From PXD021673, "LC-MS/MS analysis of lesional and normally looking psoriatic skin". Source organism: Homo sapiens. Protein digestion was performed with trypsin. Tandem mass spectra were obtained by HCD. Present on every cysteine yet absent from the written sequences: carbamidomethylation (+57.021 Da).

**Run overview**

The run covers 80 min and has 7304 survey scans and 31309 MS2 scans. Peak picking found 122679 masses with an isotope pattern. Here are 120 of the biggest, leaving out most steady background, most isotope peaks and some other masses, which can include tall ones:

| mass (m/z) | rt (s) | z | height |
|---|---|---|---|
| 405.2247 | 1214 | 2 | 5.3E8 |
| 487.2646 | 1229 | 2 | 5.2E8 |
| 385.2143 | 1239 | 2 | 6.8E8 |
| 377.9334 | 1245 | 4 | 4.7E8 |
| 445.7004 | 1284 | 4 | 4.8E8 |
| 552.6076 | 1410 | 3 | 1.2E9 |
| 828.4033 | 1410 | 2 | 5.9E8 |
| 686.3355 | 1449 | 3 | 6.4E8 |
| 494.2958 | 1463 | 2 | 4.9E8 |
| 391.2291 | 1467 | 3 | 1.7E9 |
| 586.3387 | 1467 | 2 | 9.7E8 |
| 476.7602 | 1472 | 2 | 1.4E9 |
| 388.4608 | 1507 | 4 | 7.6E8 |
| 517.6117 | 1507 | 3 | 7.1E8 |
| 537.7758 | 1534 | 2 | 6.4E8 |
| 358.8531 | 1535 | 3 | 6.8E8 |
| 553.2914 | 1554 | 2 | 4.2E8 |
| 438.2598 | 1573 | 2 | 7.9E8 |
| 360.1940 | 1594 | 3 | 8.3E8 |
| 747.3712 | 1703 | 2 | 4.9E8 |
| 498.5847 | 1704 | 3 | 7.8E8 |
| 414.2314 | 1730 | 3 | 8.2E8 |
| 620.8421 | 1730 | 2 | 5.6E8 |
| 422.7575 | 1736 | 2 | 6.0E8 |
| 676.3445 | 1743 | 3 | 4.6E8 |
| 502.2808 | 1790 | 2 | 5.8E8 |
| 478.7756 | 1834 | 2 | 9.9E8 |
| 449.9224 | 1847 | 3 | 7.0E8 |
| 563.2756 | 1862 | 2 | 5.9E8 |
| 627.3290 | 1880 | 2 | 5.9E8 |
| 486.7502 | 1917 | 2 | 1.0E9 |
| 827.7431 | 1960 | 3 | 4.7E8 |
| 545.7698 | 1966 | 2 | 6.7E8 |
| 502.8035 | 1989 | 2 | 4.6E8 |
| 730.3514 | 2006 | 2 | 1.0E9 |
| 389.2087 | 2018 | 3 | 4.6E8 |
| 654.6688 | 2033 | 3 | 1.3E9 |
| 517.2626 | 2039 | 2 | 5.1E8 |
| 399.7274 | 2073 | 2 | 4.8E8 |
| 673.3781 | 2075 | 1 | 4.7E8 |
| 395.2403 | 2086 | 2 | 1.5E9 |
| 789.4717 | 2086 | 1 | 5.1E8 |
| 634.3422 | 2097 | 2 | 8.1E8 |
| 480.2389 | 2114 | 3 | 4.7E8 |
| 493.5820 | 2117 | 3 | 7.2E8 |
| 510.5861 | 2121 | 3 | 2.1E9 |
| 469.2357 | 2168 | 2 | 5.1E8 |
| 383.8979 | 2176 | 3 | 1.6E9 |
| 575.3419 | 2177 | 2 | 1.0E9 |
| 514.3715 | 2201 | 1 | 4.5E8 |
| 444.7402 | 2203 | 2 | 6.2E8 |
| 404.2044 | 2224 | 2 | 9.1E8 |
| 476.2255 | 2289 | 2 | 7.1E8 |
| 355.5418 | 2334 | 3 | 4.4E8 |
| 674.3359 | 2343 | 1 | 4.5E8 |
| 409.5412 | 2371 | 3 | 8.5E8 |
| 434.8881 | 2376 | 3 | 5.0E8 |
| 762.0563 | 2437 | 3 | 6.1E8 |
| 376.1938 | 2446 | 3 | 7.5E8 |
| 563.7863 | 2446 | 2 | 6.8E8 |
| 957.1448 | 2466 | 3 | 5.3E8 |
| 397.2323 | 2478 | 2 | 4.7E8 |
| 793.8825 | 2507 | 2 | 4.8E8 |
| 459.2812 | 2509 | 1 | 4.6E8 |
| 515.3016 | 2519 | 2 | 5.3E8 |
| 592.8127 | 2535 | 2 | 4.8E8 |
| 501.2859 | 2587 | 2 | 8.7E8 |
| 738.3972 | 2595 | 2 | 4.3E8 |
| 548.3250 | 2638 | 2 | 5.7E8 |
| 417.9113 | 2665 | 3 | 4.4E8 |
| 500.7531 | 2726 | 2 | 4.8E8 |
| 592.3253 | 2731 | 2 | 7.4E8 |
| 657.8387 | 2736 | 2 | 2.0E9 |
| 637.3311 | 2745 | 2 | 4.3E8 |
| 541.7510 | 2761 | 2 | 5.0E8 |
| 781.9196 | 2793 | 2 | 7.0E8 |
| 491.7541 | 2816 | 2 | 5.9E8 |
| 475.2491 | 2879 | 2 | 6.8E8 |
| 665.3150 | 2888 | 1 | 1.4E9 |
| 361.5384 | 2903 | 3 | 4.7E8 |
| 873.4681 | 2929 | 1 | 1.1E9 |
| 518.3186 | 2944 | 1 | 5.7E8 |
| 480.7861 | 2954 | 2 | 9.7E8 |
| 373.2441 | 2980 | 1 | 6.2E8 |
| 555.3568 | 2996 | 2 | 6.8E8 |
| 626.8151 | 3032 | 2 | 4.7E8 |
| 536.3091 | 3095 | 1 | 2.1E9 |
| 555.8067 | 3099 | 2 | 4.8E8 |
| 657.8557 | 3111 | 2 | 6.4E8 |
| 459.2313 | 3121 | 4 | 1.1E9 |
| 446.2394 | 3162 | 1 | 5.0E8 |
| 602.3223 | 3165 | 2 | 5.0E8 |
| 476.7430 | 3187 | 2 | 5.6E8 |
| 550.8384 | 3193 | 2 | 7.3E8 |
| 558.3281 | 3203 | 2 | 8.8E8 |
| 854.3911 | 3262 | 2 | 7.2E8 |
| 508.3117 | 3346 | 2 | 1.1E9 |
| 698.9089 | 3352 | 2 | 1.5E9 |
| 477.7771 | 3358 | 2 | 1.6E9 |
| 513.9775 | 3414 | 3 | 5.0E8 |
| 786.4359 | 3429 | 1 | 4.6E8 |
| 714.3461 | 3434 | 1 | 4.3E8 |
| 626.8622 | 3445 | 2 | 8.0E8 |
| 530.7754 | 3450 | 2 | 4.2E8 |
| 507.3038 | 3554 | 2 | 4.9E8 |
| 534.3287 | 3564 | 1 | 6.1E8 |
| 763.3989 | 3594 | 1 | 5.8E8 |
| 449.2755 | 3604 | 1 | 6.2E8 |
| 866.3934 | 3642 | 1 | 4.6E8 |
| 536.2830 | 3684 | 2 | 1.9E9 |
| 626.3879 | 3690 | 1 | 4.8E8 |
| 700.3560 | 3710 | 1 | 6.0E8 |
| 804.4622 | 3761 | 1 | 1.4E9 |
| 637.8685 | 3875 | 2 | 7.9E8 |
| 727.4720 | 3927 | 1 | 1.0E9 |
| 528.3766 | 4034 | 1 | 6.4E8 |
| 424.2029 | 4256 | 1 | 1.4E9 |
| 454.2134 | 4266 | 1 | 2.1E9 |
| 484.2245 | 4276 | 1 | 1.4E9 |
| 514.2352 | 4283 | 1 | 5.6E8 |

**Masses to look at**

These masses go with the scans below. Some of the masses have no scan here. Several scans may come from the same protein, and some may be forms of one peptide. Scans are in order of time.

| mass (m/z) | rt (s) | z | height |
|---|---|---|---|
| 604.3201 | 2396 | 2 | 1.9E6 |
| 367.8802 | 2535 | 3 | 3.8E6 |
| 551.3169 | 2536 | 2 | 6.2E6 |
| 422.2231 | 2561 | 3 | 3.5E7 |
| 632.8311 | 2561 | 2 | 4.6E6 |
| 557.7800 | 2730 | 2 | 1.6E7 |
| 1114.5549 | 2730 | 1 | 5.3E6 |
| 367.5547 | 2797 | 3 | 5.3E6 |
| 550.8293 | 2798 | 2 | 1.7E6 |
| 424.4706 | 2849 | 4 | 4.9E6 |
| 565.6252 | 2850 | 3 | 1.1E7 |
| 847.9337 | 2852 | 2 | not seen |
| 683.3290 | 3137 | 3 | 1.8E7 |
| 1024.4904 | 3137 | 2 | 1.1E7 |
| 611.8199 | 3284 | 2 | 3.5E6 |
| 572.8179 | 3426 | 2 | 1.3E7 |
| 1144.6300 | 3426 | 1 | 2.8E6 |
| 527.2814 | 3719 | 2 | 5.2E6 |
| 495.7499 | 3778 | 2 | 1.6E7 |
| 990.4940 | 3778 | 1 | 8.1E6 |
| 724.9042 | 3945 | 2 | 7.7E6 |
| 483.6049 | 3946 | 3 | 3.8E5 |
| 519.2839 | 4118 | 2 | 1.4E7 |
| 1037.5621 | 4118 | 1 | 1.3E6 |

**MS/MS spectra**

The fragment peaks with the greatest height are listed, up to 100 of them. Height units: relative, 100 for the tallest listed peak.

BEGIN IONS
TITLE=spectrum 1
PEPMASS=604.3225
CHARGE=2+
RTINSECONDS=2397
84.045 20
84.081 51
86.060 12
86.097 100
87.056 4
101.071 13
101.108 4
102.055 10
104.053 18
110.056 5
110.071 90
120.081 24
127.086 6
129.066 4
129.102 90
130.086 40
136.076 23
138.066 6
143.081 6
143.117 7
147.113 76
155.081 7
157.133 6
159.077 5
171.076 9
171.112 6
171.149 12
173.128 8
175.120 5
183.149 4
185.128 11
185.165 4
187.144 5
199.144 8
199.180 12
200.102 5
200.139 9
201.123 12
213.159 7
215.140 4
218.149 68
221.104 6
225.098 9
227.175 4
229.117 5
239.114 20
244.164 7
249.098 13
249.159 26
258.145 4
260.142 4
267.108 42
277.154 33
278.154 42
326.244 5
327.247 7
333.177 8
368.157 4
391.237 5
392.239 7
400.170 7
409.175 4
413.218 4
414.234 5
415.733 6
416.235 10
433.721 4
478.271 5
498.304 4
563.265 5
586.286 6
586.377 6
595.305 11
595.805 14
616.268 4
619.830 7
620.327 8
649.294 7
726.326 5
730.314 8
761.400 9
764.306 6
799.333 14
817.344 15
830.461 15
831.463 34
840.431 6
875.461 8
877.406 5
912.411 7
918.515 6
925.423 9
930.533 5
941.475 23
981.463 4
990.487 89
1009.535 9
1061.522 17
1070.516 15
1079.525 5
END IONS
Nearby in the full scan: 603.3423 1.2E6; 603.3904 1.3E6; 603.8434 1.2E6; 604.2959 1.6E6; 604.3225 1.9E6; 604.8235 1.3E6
Putative peptide: LLDRFTEDAK [confident]
Source protein: Alpha-1-antichymotrypsin (SERPINA3, P01011)
Peak assignments: {"147.11": "y1", "218.15": "y2", "333.18": "y3", "563.27": "y5", "433.72": "y7(2+)", "981.46": "y8", "227.18": "b2", "498.30": "b4", "875.46": "b7", "990.49": "b8", "1061.52": "b9", "129.10": "y1-H2O", "130.09": "y1-NH3", "200.14": "y2-H2O", "201.12": "y2-NH3", "199.18": "a2", "595.81": "precursor-NH3(2+)", "84.05": "Imm-E-H2O", "84.08": "Imm-K-NH3", "86.10": "Imm-L/I", "101.11": "Imm-K", "102.06": "Imm-E", "120.08": "Imm-F"}

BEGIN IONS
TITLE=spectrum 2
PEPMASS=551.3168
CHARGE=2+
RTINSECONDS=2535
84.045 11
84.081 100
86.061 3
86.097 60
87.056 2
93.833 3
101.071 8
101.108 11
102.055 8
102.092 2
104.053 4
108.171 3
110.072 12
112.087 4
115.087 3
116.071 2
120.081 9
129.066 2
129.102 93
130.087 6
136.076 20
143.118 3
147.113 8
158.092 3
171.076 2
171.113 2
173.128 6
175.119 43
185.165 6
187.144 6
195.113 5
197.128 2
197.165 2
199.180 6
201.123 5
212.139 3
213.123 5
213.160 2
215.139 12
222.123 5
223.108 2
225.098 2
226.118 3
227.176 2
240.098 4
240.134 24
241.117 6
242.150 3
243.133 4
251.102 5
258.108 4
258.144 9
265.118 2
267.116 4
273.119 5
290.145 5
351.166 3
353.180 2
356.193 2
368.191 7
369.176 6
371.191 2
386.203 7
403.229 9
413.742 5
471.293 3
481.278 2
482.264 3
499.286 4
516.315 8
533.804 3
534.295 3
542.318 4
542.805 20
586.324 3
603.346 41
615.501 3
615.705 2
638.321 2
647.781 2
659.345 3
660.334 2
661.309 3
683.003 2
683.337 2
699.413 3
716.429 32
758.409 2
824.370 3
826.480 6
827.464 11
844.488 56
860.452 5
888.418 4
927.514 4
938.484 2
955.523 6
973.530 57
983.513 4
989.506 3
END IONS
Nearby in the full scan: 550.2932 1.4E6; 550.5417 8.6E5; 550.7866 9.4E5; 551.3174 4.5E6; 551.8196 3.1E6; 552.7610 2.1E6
Putative peptide: KEQLSLLDR [confident]
Source protein: Alpha-1-antichymotrypsin (SERPINA3, P01011)
Peak assignments: {"175.12": "y1", "290.15": "y2", "403.23": "y3", "516.32": "y4", "603.35": "y5", "716.43": "y6", "844.49": "y7", "973.53": "y8", "258.14": "b2", "386.20": "b3", "499.29": "b4", "586.32": "b5", "927.51": "b8", "158.09": "y1-NH3", "273.12": "y2-NH3", "826.48": "y7-H2O", "827.46": "y7-NH3", "413.74": "y7-H2O(2+)", "955.52": "y8-H2O", "240.13": "b2-H2O", "241.12": "b2-NH3", "368.19": "b3-H2O", "369.18": "b3-NH3", "481.28": "b4-H2O", "482.26": "b4-NH3", "101.11": "a1", "471.29": "a4", "542.81": "precursor-NH3(2+)", "173.13": "int(LS-CO)", "199.18": "int(LL-CO)", "201.12": "int(LS)", "227.18": "int(LL)", "240.10": "int(EQ-H2O)", "242.15": "int(QL)", "258.11": "int(EQ)", "353.18": "int(EQL-H2O)", "371.19": "int(EQL)", "84.05": "Imm-E-H2O", "84.08": "Imm-K-NH3", "86.10": "Imm-L/I", "101.07": "Imm-Q", "102.06": "Imm-E", "112.09": "Imm-R-NH3"}

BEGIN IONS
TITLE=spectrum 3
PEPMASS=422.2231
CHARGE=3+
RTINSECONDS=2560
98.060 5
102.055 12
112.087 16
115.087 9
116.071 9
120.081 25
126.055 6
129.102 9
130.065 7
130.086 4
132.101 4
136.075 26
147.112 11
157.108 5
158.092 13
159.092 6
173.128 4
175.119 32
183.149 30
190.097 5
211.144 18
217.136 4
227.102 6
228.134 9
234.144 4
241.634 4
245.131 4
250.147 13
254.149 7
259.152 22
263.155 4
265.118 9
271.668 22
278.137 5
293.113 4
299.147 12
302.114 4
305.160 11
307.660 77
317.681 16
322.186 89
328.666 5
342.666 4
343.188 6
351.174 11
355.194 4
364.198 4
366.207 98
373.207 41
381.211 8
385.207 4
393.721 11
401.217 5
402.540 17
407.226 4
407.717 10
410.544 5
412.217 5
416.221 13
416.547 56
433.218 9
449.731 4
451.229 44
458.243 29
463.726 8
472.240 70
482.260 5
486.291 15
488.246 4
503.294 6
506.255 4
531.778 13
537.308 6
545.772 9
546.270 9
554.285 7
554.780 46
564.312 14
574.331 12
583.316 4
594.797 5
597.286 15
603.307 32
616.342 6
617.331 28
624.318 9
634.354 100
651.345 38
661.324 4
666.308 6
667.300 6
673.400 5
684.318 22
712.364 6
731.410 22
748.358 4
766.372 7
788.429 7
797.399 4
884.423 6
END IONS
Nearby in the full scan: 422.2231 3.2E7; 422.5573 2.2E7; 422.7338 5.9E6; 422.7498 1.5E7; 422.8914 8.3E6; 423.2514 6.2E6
Putative peptide: RWRDSLEFR [confident]
Source protein: Alpha-1-antichymotrypsin (SERPINA3, P01011)
Peak assignments: {"175.12": "y1", "322.19": "y2", "451.23": "y3", "564.31": "y4", "651.35": "y5", "766.37": "y6", "554.78": "y8(2+)", "343.19": "b2", "250.15": "b3(2+)", "307.66": "b4(2+)", "351.17": "b5(2+)", "407.72": "b6(2+)", "472.24": "b7(2+)", "545.77": "b8(2+)", "157.11": "y1-H2O", "158.09": "y1-NH3", "305.16": "y2-NH3", "433.22": "y3-H2O", "748.36": "y6-H2O", "546.27": "y8-NH3(2+)", "482.26": "b3-NH3", "241.63": "b3-NH3(2+)", "597.29": "b4-NH3", "299.15": "b4-NH3(2+)", "684.32": "b5-NH3", "342.67": "b5-NH3(2+)", "797.40": "b6-NH3", "463.73": "b7-NH3(2+)", "416.22": "precursor-H2O(3+)", "416.55": "precursor-NH3(3+)", "102.06": "Imm-E", "112.09": "Imm-R-NH3", "120.08": "Imm-F", "159.09": "Imm-W"}

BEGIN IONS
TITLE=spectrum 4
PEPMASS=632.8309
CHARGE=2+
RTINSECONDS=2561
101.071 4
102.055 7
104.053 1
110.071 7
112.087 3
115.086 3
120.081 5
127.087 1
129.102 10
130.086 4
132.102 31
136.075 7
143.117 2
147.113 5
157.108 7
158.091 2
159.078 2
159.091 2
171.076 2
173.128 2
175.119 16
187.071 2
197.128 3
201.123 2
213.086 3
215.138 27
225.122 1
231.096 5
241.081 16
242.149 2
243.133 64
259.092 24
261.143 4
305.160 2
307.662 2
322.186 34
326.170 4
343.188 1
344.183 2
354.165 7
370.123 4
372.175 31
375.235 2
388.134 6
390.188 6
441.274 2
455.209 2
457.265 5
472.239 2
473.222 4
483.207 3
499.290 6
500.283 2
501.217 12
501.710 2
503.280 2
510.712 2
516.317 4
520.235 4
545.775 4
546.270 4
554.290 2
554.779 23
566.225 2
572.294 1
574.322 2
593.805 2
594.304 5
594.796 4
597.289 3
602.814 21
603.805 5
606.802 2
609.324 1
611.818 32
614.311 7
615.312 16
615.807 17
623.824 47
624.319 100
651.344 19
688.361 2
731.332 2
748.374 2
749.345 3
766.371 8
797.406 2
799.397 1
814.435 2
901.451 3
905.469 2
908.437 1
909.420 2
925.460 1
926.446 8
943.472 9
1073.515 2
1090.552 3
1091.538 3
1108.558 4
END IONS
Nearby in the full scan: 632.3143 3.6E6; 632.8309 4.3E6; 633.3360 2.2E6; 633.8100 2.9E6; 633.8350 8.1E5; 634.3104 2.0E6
The same neutral mass as scan 3, in a different charge state and at about the same time. Shared peaks include scan 3's b4(2+), b7(2+), b8(2+), y1, y2, y5, y6 and y8(2+).
Putative peptide: RWRDSLEFR [confident]
Source protein: Alpha-1-antichymotrypsin (SERPINA3, P01011)
Peak assignments: {"175.12": "y1", "322.19": "y2", "651.34": "y5", "766.37": "y6", "1108.56": "y8", "554.78": "y8(2+)", "343.19": "b2", "499.29": "b3", "614.31": "b4", "307.66": "b4(2+)", "814.44": "b6", "943.47": "b7", "472.24": "b7(2+)", "1090.55": "b8", "545.78": "b8(2+)", "157.11": "y1-H2O", "158.09": "y1-NH3", "305.16": "y2-NH3", "749.35": "y6-NH3", "546.27": "y8-NH3(2+)", "597.29": "b4-NH3", "797.41": "b6-NH3", "925.46": "b7-H2O", "926.45": "b7-NH3", "1073.52": "b8-NH3", "623.82": "precursor-H2O(2+)", "624.32": "precursor-NH3(2+)", "173.13": "int(SL-CO)", "201.12": "int(SL)", "215.14": "int(LE-CO)", "225.12": "int(LE-H2O)", "243.13": "int(LE)", "102.06": "Imm-E", "112.09": "Imm-R-NH3", "120.08": "Imm-F", "159.09": "Imm-W"}

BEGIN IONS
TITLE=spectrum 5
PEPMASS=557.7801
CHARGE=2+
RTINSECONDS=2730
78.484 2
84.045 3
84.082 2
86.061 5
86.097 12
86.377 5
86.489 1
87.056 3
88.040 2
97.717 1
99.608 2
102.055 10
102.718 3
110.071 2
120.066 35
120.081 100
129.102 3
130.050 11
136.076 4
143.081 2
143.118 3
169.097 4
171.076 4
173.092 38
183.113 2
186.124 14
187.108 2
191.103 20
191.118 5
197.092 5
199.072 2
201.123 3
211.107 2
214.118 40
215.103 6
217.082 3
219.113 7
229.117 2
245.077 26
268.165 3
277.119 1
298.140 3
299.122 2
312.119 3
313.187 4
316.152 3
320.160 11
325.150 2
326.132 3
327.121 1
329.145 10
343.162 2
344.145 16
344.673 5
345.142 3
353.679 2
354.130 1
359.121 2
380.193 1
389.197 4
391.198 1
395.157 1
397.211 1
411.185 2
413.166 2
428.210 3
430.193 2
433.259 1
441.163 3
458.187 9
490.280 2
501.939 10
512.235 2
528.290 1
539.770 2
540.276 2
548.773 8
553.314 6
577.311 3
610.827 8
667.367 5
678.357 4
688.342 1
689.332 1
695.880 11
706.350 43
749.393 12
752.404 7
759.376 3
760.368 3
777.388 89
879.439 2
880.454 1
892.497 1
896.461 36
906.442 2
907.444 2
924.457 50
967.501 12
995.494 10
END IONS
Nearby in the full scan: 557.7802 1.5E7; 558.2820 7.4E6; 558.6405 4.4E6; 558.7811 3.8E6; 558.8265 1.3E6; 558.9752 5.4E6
Putative peptide: RLYGSEAFAT [confident]
Source protein: Alpha-1-antichymotrypsin (SERPINA3, P01011)
Peak assignments: {"120.07": "y1", "191.10": "y2", "433.26": "b3", "490.28": "b4", "577.31": "b5", "706.35": "b6", "353.68": "b6(2+)", "777.39": "b7", "389.20": "b7(2+)", "924.46": "b8", "995.49": "b9", "102.06": "y1-H2O", "173.09": "y2-H2O", "320.16": "y3-H2O", "391.20": "y4-H2O", "688.34": "b6-H2O", "689.33": "b6-NH3", "344.67": "b6-H2O(2+)", "759.38": "b7-H2O", "760.37": "b7-NH3", "380.19": "b7-H2O(2+)", "906.44": "b8-H2O", "678.36": "a6", "749.39": "a7", "896.46": "a8", "967.50": "a9", "548.77": "precursor-H2O(2+)", "191.12": "int(AF-CO)", "199.07": "int(SE-H2O)", "217.08": "int(SE)", "219.11": "int(AF)", "345.14": "int(GSEA)", "84.05": "Imm-E-H2O", "86.10": "Imm-L/I", "120.08": "Imm-F", "136.08": "Imm-Y", "907.44": "b8-H2O+i"}

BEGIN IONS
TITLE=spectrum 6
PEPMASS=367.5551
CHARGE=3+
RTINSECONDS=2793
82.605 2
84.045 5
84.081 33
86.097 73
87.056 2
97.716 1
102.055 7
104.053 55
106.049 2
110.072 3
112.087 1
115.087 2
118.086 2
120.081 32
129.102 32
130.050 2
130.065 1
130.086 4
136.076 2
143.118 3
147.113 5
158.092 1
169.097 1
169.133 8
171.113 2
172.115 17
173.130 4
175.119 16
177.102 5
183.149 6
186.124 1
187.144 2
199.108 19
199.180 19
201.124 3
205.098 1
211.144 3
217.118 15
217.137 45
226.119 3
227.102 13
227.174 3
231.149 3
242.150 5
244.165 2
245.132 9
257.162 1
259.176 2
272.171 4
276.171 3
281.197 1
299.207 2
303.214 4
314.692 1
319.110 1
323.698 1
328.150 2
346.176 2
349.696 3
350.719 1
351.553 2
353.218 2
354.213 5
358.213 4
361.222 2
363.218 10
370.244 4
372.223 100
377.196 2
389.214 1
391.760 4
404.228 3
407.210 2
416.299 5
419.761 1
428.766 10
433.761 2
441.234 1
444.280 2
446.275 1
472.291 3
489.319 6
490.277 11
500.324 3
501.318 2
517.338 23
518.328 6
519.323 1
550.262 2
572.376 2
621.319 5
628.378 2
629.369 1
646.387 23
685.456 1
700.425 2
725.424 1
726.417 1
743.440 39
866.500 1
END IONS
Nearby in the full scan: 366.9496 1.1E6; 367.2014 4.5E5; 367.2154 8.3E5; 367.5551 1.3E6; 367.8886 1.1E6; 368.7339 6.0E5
Putative peptide: MLLPETLKR [confident]
Source protein: Alpha-1-antichymotrypsin (SERPINA3, P01011)
Peak assignments: {"175.12": "y1", "303.21": "y2", "416.30": "y3", "259.18": "y4(2+)", "646.39": "y5", "323.70": "y5(2+)", "743.44": "y6", "372.22": "y6(2+)", "428.77": "y7(2+)", "245.13": "b2", "358.21": "b3", "158.09": "y1-NH3", "500.32": "y4-NH3", "628.38": "y5-H2O", "314.69": "y5-H2O(2+)", "725.42": "y6-H2O", "726.42": "y6-NH3", "363.22": "y6-H2O(2+)", "419.76": "y7-H2O(2+)", "217.14": "a2", "183.15": "int(LP-CO)", "199.11": "int(PE-CO)", "199.18": "int(LL-CO)", "211.14": "int(LP)", "227.10": "int(PE)", "227.17": "int(LL)", "328.15": "int(PET)", "441.23": "int(LPET)", "84.05": "Imm-E-H2O", "84.08": "Imm-K-NH3", "86.10": "Imm-L/I", "102.06": "Imm-E", "104.05": "Imm-M", "112.09": "Imm-R-NH3"}

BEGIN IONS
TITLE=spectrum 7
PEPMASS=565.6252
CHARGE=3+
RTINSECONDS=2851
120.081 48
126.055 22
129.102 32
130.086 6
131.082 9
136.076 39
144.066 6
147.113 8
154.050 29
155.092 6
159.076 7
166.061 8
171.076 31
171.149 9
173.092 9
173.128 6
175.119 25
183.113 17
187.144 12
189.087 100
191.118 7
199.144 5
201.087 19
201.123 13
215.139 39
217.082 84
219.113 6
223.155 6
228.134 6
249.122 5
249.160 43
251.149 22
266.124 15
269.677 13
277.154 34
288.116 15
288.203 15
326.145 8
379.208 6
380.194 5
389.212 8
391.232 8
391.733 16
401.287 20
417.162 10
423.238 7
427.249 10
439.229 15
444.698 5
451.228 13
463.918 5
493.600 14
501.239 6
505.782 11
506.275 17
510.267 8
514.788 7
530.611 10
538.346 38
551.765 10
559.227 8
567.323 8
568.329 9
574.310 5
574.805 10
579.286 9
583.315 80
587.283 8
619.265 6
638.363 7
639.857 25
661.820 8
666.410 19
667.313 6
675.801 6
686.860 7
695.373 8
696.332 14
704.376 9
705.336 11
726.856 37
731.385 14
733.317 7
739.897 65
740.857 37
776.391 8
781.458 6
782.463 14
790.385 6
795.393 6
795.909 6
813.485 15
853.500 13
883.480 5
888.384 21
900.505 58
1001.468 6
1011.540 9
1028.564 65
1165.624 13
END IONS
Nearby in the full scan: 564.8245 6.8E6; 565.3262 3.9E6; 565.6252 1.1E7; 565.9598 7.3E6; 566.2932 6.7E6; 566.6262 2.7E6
Putative peptide: SEAEIHQSFQHLLR [confident]
Source protein: Alpha-1-antichymotrypsin (SERPINA3, P01011)
Peak assignments: {"175.12": "y1", "288.20": "y2", "401.29": "y3", "538.35": "y4", "269.68": "y4(2+)", "666.41": "y5", "900.51": "y7", "1028.56": "y8", "514.79": "y8(2+)", "1165.62": "y9", "583.32": "y9(2+)", "639.86": "y10(2+)", "704.38": "y11(2+)", "739.90": "y12(2+)", "493.60": "y12(3+)", "217.08": "b2", "288.12": "b3", "417.16": "b4", "883.48": "y7-NH3", "1011.54": "y8-NH3", "505.78": "y8-H2O(2+)", "506.28": "y8-NH3(2+)", "574.31": "y9-H2O(2+)", "574.81": "y9-NH3(2+)", "695.37": "y11-H2O(2+)", "731.39": "y12-NH3(2+)", "795.91": "y13-NH3(2+)", "189.09": "a2", "173.09": "int(EA-CO)", "201.09": "int(EA)", "223.16": "int(IH-CO)", "251.15": "int(IH)", "266.12": "int(HQ)", "379.21": "int(IHQ)", "380.19": "int(EIH)", "451.23": "int(AEIH)", "120.08": "Imm-F"}

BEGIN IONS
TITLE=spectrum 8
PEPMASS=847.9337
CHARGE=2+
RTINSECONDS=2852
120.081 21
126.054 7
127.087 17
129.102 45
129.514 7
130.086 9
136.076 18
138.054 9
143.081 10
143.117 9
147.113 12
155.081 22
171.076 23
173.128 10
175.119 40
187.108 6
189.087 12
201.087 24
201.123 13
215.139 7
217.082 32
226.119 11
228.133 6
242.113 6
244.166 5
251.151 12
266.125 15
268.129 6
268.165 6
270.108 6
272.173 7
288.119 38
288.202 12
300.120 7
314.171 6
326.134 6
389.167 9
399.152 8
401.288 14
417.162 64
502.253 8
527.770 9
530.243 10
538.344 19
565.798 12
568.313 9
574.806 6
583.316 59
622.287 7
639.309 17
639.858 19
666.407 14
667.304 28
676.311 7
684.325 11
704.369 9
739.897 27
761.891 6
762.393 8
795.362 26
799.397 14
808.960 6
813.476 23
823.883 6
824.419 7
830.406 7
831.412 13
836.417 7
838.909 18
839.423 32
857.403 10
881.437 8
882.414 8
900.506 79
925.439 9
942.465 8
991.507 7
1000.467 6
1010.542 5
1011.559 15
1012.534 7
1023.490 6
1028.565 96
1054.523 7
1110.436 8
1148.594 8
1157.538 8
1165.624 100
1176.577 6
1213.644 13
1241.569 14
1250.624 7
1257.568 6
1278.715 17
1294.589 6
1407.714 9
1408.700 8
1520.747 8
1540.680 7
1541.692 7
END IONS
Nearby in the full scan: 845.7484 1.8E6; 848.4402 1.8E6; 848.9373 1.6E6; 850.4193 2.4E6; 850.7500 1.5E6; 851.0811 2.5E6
The same neutral mass as scan 7, in a different charge state and at about the same time. The peaks in common include that scan's y5, y7, y8, y9, y9(2+), y10(2+), y11(2+) and y12(2+).
Putative peptide: SEAEIHQSFQHLLR [confident]
Source protein: Alpha-1-antichymotrypsin (SERPINA3, P01011)
Peak assignments: {"175.12": "y1", "288.20": "y2", "401.29": "y3", "538.34": "y4", "666.41": "y5", "813.48": "y6", "900.51": "y7", "1028.57": "y8", "1165.62": "y9", "583.32": "y9(2+)", "1278.72": "y10", "639.86": "y10(2+)", "704.37": "y11(2+)", "739.90": "y12(2+)", "217.08": "b2", "288.12": "b3", "417.16": "b4", "530.24": "b5", "667.30": "b6", "795.36": "b7", "1294.59": "b11", "1520.75": "b13", "1010.54": "y8-H2O", "1148.59": "y9-NH3", "574.81": "y9-NH3(2+)", "270.11": "b3-H2O", "399.15": "b4-H2O", "189.09": "a2", "389.17": "a4", "502.25": "a5", "639.31": "a6", "839.42": "precursor-NH3(2+)", "201.09": "int(EA)", "251.15": "int(IH)", "266.13": "int(HQ)", "314.17": "int(AEI)", "120.08": "Imm-F"}

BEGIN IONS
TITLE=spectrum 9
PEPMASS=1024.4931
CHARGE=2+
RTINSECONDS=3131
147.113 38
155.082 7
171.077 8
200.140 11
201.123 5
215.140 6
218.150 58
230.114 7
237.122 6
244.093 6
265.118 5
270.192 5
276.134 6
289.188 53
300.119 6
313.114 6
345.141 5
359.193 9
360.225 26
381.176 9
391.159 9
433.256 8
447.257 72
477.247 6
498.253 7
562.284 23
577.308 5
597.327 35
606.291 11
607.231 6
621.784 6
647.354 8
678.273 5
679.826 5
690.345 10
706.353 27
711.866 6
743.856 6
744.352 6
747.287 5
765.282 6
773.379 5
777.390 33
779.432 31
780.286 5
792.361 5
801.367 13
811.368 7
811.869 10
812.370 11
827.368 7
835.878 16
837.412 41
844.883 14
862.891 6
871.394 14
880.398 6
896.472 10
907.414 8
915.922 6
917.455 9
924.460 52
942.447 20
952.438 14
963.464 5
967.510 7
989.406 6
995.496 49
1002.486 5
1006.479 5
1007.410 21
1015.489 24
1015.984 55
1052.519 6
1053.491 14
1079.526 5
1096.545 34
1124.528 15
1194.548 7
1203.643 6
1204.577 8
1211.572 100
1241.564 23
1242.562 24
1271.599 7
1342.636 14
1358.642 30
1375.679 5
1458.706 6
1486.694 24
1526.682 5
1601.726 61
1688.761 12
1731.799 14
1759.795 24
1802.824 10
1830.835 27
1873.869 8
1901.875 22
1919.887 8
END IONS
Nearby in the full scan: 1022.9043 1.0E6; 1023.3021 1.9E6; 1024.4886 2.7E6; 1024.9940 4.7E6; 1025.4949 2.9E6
Against scan 5, this peptide measures about 933.43 Da heavier. The peaks in common include scan 5's b3, b5, b6, b7, b8 and b9. Shifted by that mass: scan 5's y1 to 1053.49 (y10 here), y2 to 1124.53 (y11 here).
Putative peptide: RLYGSEAFATDFQDSAAAK [confident]
Source protein: Alpha-1-antichymotrypsin (SERPINA3, P01011)
Peak assignments: {"147.11": "y1", "218.15": "y2", "289.19": "y3", "360.23": "y4", "447.26": "y5", "562.28": "y6", "690.35": "y7", "837.41": "y8", "952.44": "y9", "1053.49": "y10", "1124.53": "y11", "1271.60": "y12", "1342.64": "y13", "270.19": "b2", "433.26": "b3", "577.31": "b5", "706.35": "b6", "777.39": "b7", "924.46": "b8", "995.50": "b9", "498.25": "b9(2+)", "1096.55": "b10", "1211.57": "b11", "606.29": "b11(2+)", "1358.64": "b12", "679.83": "b12(2+)", "1486.69": "b13", "743.86": "b13(2+)", "1601.73": "b14", "801.37": "b14(2+)", "1688.76": "b15", "844.88": "b15(2+)", "1759.80": "b16", "880.40": "b16(2+)", "1830.84": "b17", "915.92": "b17(2+)", "1901.88": "b18", "200.14": "y2-H2O", "201.12": "y2-NH3", "1873.87": "y18-H2O", "1079.53": "b10-NH3", "1194.55": "b11-NH3", "792.36": "b14-H2O(2+)", "835.88": "b15-H2O(2+)", "871.39": "b16-H2O(2+)", "1458.71": "a13", "1731.80": "a16", "1015.49": "precursor-H2O(2+)", "1015.98": "precursor-NH3(2+)", "230.11": "int(SAA)", "244.09": "int(QD)", "276.13": "int(FQ)", "345.14": "int(GSEA)", "391.16": "int(DFQ)", "744.35": "b13(2+)+i"}

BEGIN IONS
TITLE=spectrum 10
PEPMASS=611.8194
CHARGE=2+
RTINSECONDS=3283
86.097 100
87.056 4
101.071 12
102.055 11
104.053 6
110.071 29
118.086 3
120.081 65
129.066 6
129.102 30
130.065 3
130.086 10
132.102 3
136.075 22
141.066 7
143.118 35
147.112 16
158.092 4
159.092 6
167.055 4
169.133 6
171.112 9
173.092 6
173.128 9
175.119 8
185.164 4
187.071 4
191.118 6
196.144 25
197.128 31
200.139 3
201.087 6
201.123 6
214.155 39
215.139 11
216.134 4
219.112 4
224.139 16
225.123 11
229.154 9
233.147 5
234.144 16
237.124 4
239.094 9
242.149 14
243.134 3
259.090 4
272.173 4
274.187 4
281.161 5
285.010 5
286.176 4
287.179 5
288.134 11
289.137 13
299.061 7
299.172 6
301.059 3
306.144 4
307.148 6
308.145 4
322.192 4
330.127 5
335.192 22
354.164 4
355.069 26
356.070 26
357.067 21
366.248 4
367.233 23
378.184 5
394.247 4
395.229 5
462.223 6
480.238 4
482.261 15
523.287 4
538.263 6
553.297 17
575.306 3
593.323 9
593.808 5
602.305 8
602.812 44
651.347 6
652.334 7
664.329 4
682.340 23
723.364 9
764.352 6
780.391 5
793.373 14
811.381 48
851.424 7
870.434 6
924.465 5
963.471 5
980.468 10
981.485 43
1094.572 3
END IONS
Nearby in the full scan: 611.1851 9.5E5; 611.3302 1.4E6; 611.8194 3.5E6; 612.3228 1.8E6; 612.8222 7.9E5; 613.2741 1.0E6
Putative peptide: QLGIEEAFTSK [confident]
Source protein: Alpha-1-antichymotrypsin (SERPINA3, P01011)
Peak assignments: {"147.11": "y1", "234.14": "y2", "335.19": "y3", "482.26": "y4", "553.30": "y5", "682.34": "y6", "811.38": "y7", "924.47": "y8", "981.49": "y9", "1094.57": "y10", "242.15": "b2", "299.17": "b3", "129.10": "y1-H2O", "130.09": "y1-NH3", "216.13": "y2-H2O", "664.33": "y6-H2O", "793.37": "y7-H2O", "963.47": "y9-H2O", "224.14": "b2-H2O", "225.12": "b2-NH3", "281.16": "b3-H2O", "394.25": "b4-H2O", "395.23": "b4-NH3", "523.29": "b5-H2O", "652.33": "b6-H2O", "723.36": "b7-H2O", "870.43": "b8-H2O", "101.07": "a1", "214.16": "a2", "602.81": "precursor-H2O(2+)", "143.12": "int(LG-CO)", "171.11": "int(LG)", "173.09": "int(EA-CO)", "191.12": "int(AF-CO)", "201.09": "int(EA)", "215.14": "int(IE-CO)", "219.11": "int(AF)", "243.13": "int(IE)", "259.09": "int(EE)", "330.13": "int(EEA)", "86.10": "Imm-L/I", "102.06": "Imm-E", "120.08": "Imm-F"}

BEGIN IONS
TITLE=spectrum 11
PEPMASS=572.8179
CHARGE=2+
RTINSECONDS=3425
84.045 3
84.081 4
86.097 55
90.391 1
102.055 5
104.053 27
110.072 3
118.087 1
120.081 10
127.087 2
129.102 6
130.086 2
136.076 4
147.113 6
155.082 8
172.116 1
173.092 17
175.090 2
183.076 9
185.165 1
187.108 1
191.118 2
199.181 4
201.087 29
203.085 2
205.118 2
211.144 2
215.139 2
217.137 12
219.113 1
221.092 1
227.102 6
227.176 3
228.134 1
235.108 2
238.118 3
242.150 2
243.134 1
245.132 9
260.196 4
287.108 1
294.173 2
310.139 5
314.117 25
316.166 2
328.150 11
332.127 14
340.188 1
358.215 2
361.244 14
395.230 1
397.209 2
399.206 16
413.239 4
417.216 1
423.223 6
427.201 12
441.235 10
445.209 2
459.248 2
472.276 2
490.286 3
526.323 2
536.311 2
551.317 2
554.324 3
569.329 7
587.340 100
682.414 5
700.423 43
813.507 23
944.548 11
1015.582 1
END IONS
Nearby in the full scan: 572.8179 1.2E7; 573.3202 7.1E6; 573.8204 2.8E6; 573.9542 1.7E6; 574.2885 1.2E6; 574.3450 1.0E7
Putative peptide: EAMLLPETLK [confident]
Source protein: Alpha-1-antichymotrypsin (SERPINA3, P01011)
Peak assignments: {"147.11": "y1", "260.20": "y2", "361.24": "y3", "490.29": "y4", "587.34": "y5", "294.17": "y5(2+)", "700.42": "y6", "813.51": "y7", "944.55": "y8", "1015.58": "y9", "201.09": "b2", "332.13": "b3", "445.21": "b4", "129.10": "y1-H2O", "130.09": "y1-NH3", "472.28": "y4-H2O", "569.33": "y5-H2O", "682.41": "y6-H2O", "183.08": "b2-H2O", "314.12": "b3-H2O", "427.20": "b4-H2O", "102.06": "a1", "173.09": "a2", "417.22": "a4", "175.09": "int(AM-CO)", "199.18": "int(LL-CO)", "203.09": "int(AM)", "211.14": "int(LP)", "215.14": "int(TL)", "217.14": "int(ML-CO)", "227.10": "int(PE)", "227.18": "int(LL)", "245.13": "int(ML)", "310.14": "int(PET-H2O)", "316.17": "int(AML)", "328.15": "int(PET)", "340.19": "int(LPE)", "358.22": "int(MLL)", "441.24": "int(LPET)", "84.05": "Imm-E-H2O", "84.08": "Imm-K-NH3", "86.10": "Imm-L/I", "104.05": "Imm-M"}

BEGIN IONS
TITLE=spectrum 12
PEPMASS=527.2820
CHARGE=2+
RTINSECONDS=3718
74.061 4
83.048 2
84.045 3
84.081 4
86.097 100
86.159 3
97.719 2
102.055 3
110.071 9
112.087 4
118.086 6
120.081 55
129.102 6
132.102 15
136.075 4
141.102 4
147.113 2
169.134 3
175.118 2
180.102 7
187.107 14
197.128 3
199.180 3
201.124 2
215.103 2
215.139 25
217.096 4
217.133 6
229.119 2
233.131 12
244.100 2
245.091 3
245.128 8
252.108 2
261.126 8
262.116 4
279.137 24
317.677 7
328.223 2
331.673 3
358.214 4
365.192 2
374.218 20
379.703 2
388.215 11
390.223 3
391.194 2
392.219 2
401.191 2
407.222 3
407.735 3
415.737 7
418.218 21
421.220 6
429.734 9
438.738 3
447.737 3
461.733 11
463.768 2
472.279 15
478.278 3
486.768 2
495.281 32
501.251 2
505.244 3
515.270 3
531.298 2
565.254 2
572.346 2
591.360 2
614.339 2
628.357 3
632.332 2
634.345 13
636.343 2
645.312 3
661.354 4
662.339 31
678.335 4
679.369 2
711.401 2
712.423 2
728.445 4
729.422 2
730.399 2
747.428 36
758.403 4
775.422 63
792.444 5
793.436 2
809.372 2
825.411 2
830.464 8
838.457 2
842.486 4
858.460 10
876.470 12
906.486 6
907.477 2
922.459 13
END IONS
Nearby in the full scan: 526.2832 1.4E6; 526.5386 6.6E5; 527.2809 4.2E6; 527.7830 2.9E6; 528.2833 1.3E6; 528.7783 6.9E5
Putative peptide: FNRPFLM(ox)I [confident]
Source protein: Alpha-1-antichymotrypsin (SERPINA3, P01011)
Peak assignments: {"132.10": "y1", "279.14": "y2", "392.22": "y3", "636.34": "y5", "792.44": "y6", "906.49": "y7", "262.12": "b2", "418.22": "b3", "515.27": "b4", "662.34": "b5", "331.67": "b5(2+)", "775.42": "b6", "388.22": "b6(2+)", "922.46": "b7", "461.73": "b7(2+)", "215.14": "y2-CH4SO", "261.13": "y2-H2O", "328.22": "y3-CH4SO", "572.35": "y5-CH4SO", "728.45": "y6-CH4SO", "842.49": "y7-CH4SO", "245.09": "b2-NH3", "401.19": "b3-NH3", "645.31": "b5-NH3", "758.40": "b6-NH3", "379.70": "b6-NH3(2+)", "858.46": "b7-CH4SO", "390.22": "a3", "634.35": "a5", "747.43": "a6", "495.28": "precursor-CH4SO(2+)", "217.13": "int(PF-CO)", "245.13": "int(PF)", "358.21": "int(PFL)", "505.24": "int(PFLM(ox))", "86.10": "Imm-L/I", "112.09": "Imm-R-NH3", "120.08": "Imm-F"}

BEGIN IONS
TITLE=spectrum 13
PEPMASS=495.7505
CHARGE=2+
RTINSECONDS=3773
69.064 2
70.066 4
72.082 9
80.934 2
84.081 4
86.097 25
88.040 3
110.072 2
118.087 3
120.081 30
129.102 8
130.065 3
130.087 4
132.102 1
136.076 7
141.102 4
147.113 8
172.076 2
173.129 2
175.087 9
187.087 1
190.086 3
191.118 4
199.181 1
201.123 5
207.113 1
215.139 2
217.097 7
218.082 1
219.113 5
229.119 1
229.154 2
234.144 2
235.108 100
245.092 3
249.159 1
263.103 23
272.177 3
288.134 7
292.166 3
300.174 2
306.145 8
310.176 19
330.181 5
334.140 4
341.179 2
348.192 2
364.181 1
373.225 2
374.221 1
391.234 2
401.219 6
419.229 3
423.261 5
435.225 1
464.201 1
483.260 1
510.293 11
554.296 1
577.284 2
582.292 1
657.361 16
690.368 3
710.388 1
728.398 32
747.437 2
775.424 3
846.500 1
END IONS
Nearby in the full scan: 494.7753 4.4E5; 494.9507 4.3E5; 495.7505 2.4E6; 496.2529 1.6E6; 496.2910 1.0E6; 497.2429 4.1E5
Putative peptide: DFAFSLYK [confident]
Source protein: Alpha-1-antichymotrypsin (SERPINA3, P01011) (or a close relative)
Peak assignments: {"147.11": "y1", "310.18": "y2", "423.26": "y3", "510.29": "y4", "657.36": "y5", "728.40": "y6", "263.10": "b2", "334.14": "b3", "129.10": "y1-H2O", "130.09": "y1-NH3", "292.17": "y2-H2O", "710.39": "y6-H2O", "245.09": "b2-H2O", "88.04": "a1", "235.11": "a2", "306.15": "a3", "173.13": "int(SL-CO)", "191.12": "int(FA-CO)", "201.12": "int(SL)", "219.11": "int(FA)", "330.18": "int(FSL-H2O)", "348.19": "int(FSL)", "419.23": "int(AFSL)", "84.08": "Imm-K-NH3", "86.10": "Imm-L/I", "120.08": "Imm-F", "136.08": "Imm-Y"}

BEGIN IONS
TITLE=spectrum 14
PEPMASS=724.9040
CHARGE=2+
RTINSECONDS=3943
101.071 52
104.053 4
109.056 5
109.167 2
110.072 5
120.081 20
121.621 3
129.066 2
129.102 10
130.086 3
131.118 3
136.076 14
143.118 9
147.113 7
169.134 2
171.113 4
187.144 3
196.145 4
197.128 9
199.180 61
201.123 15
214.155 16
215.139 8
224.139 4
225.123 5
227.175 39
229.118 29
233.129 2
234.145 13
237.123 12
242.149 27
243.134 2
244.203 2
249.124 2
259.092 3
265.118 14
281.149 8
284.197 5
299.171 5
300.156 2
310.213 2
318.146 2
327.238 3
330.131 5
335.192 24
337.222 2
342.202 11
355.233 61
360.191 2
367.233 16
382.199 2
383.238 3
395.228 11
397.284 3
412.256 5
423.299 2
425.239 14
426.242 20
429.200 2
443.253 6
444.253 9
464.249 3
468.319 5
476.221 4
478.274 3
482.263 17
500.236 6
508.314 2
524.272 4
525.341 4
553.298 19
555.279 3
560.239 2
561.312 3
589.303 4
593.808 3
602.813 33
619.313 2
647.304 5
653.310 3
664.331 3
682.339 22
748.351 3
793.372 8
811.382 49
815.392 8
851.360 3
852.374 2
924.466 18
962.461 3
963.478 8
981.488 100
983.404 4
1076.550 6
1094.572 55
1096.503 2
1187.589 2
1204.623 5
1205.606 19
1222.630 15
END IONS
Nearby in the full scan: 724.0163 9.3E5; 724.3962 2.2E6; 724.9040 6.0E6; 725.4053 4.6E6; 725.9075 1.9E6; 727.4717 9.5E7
Against scan 10, this peptide measures about 226.17 Da heavier. Recurring here: scan 10's y3, y4, y5, y6, y7, y8, y9 and y10. Shifted by that mass: scan 10's b2 to 468.32 (b4 here), b3 to 525.34 (b5 here).
Putative peptide: LLQLGIEEAFTSK [confident]
Source protein: Alpha-1-antichymotrypsin (SERPINA3, P01011)
Peak assignments: {"147.11": "y1", "234.15": "y2", "335.19": "y3", "482.26": "y4", "553.30": "y5", "682.34": "y6", "811.38": "y7", "924.47": "y8", "981.49": "y9", "1094.57": "y10", "1222.63": "y11", "227.18": "b2", "355.23": "b3", "468.32": "b4", "525.34": "b5", "129.10": "y1-H2O", "130.09": "y1-NH3", "464.25": "y4-H2O", "664.33": "y6-H2O", "793.37": "y7-H2O", "963.48": "y9-H2O", "1204.62": "y11-H2O", "1205.61": "y11-NH3", "602.81": "y11-H2O(2+)", "337.22": "b3-H2O", "508.31": "b5-NH3", "199.18": "a2", "327.24": "a3", "143.12": "int(LG-CO)", "171.11": "int(LG)", "214.16": "int(LQ-CO)", "215.14": "int(IE-CO)", "225.12": "int(IE-H2O)", "242.15": "int(LQ)", "243.13": "int(IE)", "249.12": "int(FT)", "259.09": "int(EE)", "284.20": "int(LGI)", "299.17": "int(QLG)", "300.16": "int(GIE)", "330.13": "int(EEA)", "412.26": "int(LQLG)", "429.20": "int(GIEE)", "101.07": "Imm-Q", "120.08": "Imm-F"}

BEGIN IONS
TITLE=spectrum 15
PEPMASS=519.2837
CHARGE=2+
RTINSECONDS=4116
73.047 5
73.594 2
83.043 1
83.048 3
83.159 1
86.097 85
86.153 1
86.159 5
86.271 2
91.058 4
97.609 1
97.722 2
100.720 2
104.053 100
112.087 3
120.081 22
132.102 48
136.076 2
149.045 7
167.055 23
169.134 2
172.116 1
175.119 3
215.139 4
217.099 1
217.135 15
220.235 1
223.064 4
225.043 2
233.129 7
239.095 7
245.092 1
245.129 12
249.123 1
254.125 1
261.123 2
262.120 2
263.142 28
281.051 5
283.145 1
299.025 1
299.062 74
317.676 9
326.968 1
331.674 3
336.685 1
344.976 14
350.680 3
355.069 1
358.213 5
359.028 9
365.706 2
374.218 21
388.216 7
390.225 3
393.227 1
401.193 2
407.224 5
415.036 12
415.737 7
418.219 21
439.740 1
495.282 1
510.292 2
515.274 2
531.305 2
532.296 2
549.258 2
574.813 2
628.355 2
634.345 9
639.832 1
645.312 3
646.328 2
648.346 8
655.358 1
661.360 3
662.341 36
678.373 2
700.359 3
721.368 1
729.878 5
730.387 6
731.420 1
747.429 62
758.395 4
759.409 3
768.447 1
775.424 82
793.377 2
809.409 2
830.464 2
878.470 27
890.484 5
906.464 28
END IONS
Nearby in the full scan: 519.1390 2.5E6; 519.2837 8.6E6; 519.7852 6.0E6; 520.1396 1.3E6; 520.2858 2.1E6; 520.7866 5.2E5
Compared with scan 12, the neutral mass is about 16.00 Da lighter. The peaks in common include scan 12's b2, b3, b4, b5, b5(2+), b6, b6(2+) and y1. Shifted by that mass: scan 12's b7 to 906.46, y2 to 263.14, y7 to 890.48.
Putative peptide: FNRPFLMI [confident]
Source protein: Alpha-1-antichymotrypsin (SERPINA3, P01011)
Peak assignments: {"132.10": "y1", "263.14": "y2", "890.48": "y7", "262.12": "b2", "418.22": "b3", "515.27": "b4", "662.34": "b5", "331.67": "b5(2+)", "775.42": "b6", "388.22": "b6(2+)", "906.46": "b7", "358.21": "y3-H2O", "245.09": "b2-NH3", "401.19": "b3-NH3", "645.31": "b5-NH3", "758.40": "b6-NH3", "390.23": "a3", "634.35": "a5", "747.43": "a6", "878.47": "a7", "217.14": "int(PF-CO)", "245.13": "int(PF)", "86.10": "Imm-L/I", "104.05": "Imm-M", "112.09": "Imm-R-NH3", "120.08": "Imm-F"}

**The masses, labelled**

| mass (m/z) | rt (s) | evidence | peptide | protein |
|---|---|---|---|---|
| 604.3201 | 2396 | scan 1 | LLDRFTEDAK | SERPINA3 |
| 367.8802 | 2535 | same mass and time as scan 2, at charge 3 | KEQLSLLDR | SERPINA3 |
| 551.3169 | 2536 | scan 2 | KEQLSLLDR | SERPINA3 |
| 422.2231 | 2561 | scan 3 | RWRDSLEFR | SERPINA3 |
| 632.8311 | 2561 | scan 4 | RWRDSLEFR | SERPINA3 |
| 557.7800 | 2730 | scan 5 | RLYGSEAFAT | SERPINA3 |
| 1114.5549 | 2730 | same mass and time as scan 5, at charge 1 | RLYGSEAFAT | SERPINA3 |
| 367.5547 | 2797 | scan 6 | MLLPETLKR | SERPINA3 |
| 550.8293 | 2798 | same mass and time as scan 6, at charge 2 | MLLPETLKR | SERPINA3 |
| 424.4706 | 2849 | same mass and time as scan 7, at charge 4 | SEAEIHQSFQHLLR | SERPINA3 |
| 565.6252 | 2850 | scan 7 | SEAEIHQSFQHLLR | SERPINA3 |
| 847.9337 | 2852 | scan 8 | SEAEIHQSFQHLLR | SERPINA3 |
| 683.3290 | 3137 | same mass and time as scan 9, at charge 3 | RLYGSEAFATDFQDSAAAK | SERPINA3 |
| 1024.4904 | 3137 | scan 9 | RLYGSEAFATDFQDSAAAK | SERPINA3 |
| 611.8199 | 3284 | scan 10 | QLGIEEAFTSK | SERPINA3 |
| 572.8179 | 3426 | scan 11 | EAMLLPETLK | SERPINA3 |
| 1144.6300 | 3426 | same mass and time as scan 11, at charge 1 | EAMLLPETLK | SERPINA3 |
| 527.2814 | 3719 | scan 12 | FNRPFLM(ox)I | SERPINA3 |
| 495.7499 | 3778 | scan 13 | DFAFSLYK | SERPINA3 (or a close relative) |
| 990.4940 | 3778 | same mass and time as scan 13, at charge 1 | DFAFSLYK | SERPINA3 (or a close relative) |
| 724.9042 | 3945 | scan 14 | LLQLGIEEAFTSK | SERPINA3 |
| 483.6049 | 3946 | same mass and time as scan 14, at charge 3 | LLQLGIEEAFTSK | SERPINA3 |
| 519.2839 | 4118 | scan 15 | FNRPFLMI | SERPINA3 |
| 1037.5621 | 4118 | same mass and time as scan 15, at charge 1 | FNRPFLMI | SERPINA3 |

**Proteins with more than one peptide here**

- Scans 1, 2, 3, 4, 5, 6, 7, 8, 9, 10, 11, 12, 13, 14 and 15: 12 peptides of Alpha-1-antichymotrypsin (SERPINA3, P01011). These scans cover residues 55-62, 111-124, 144-177, 288-306, 328-340 and 395-402 of its 423 residues. 1 of the peptides could also come from a close relative.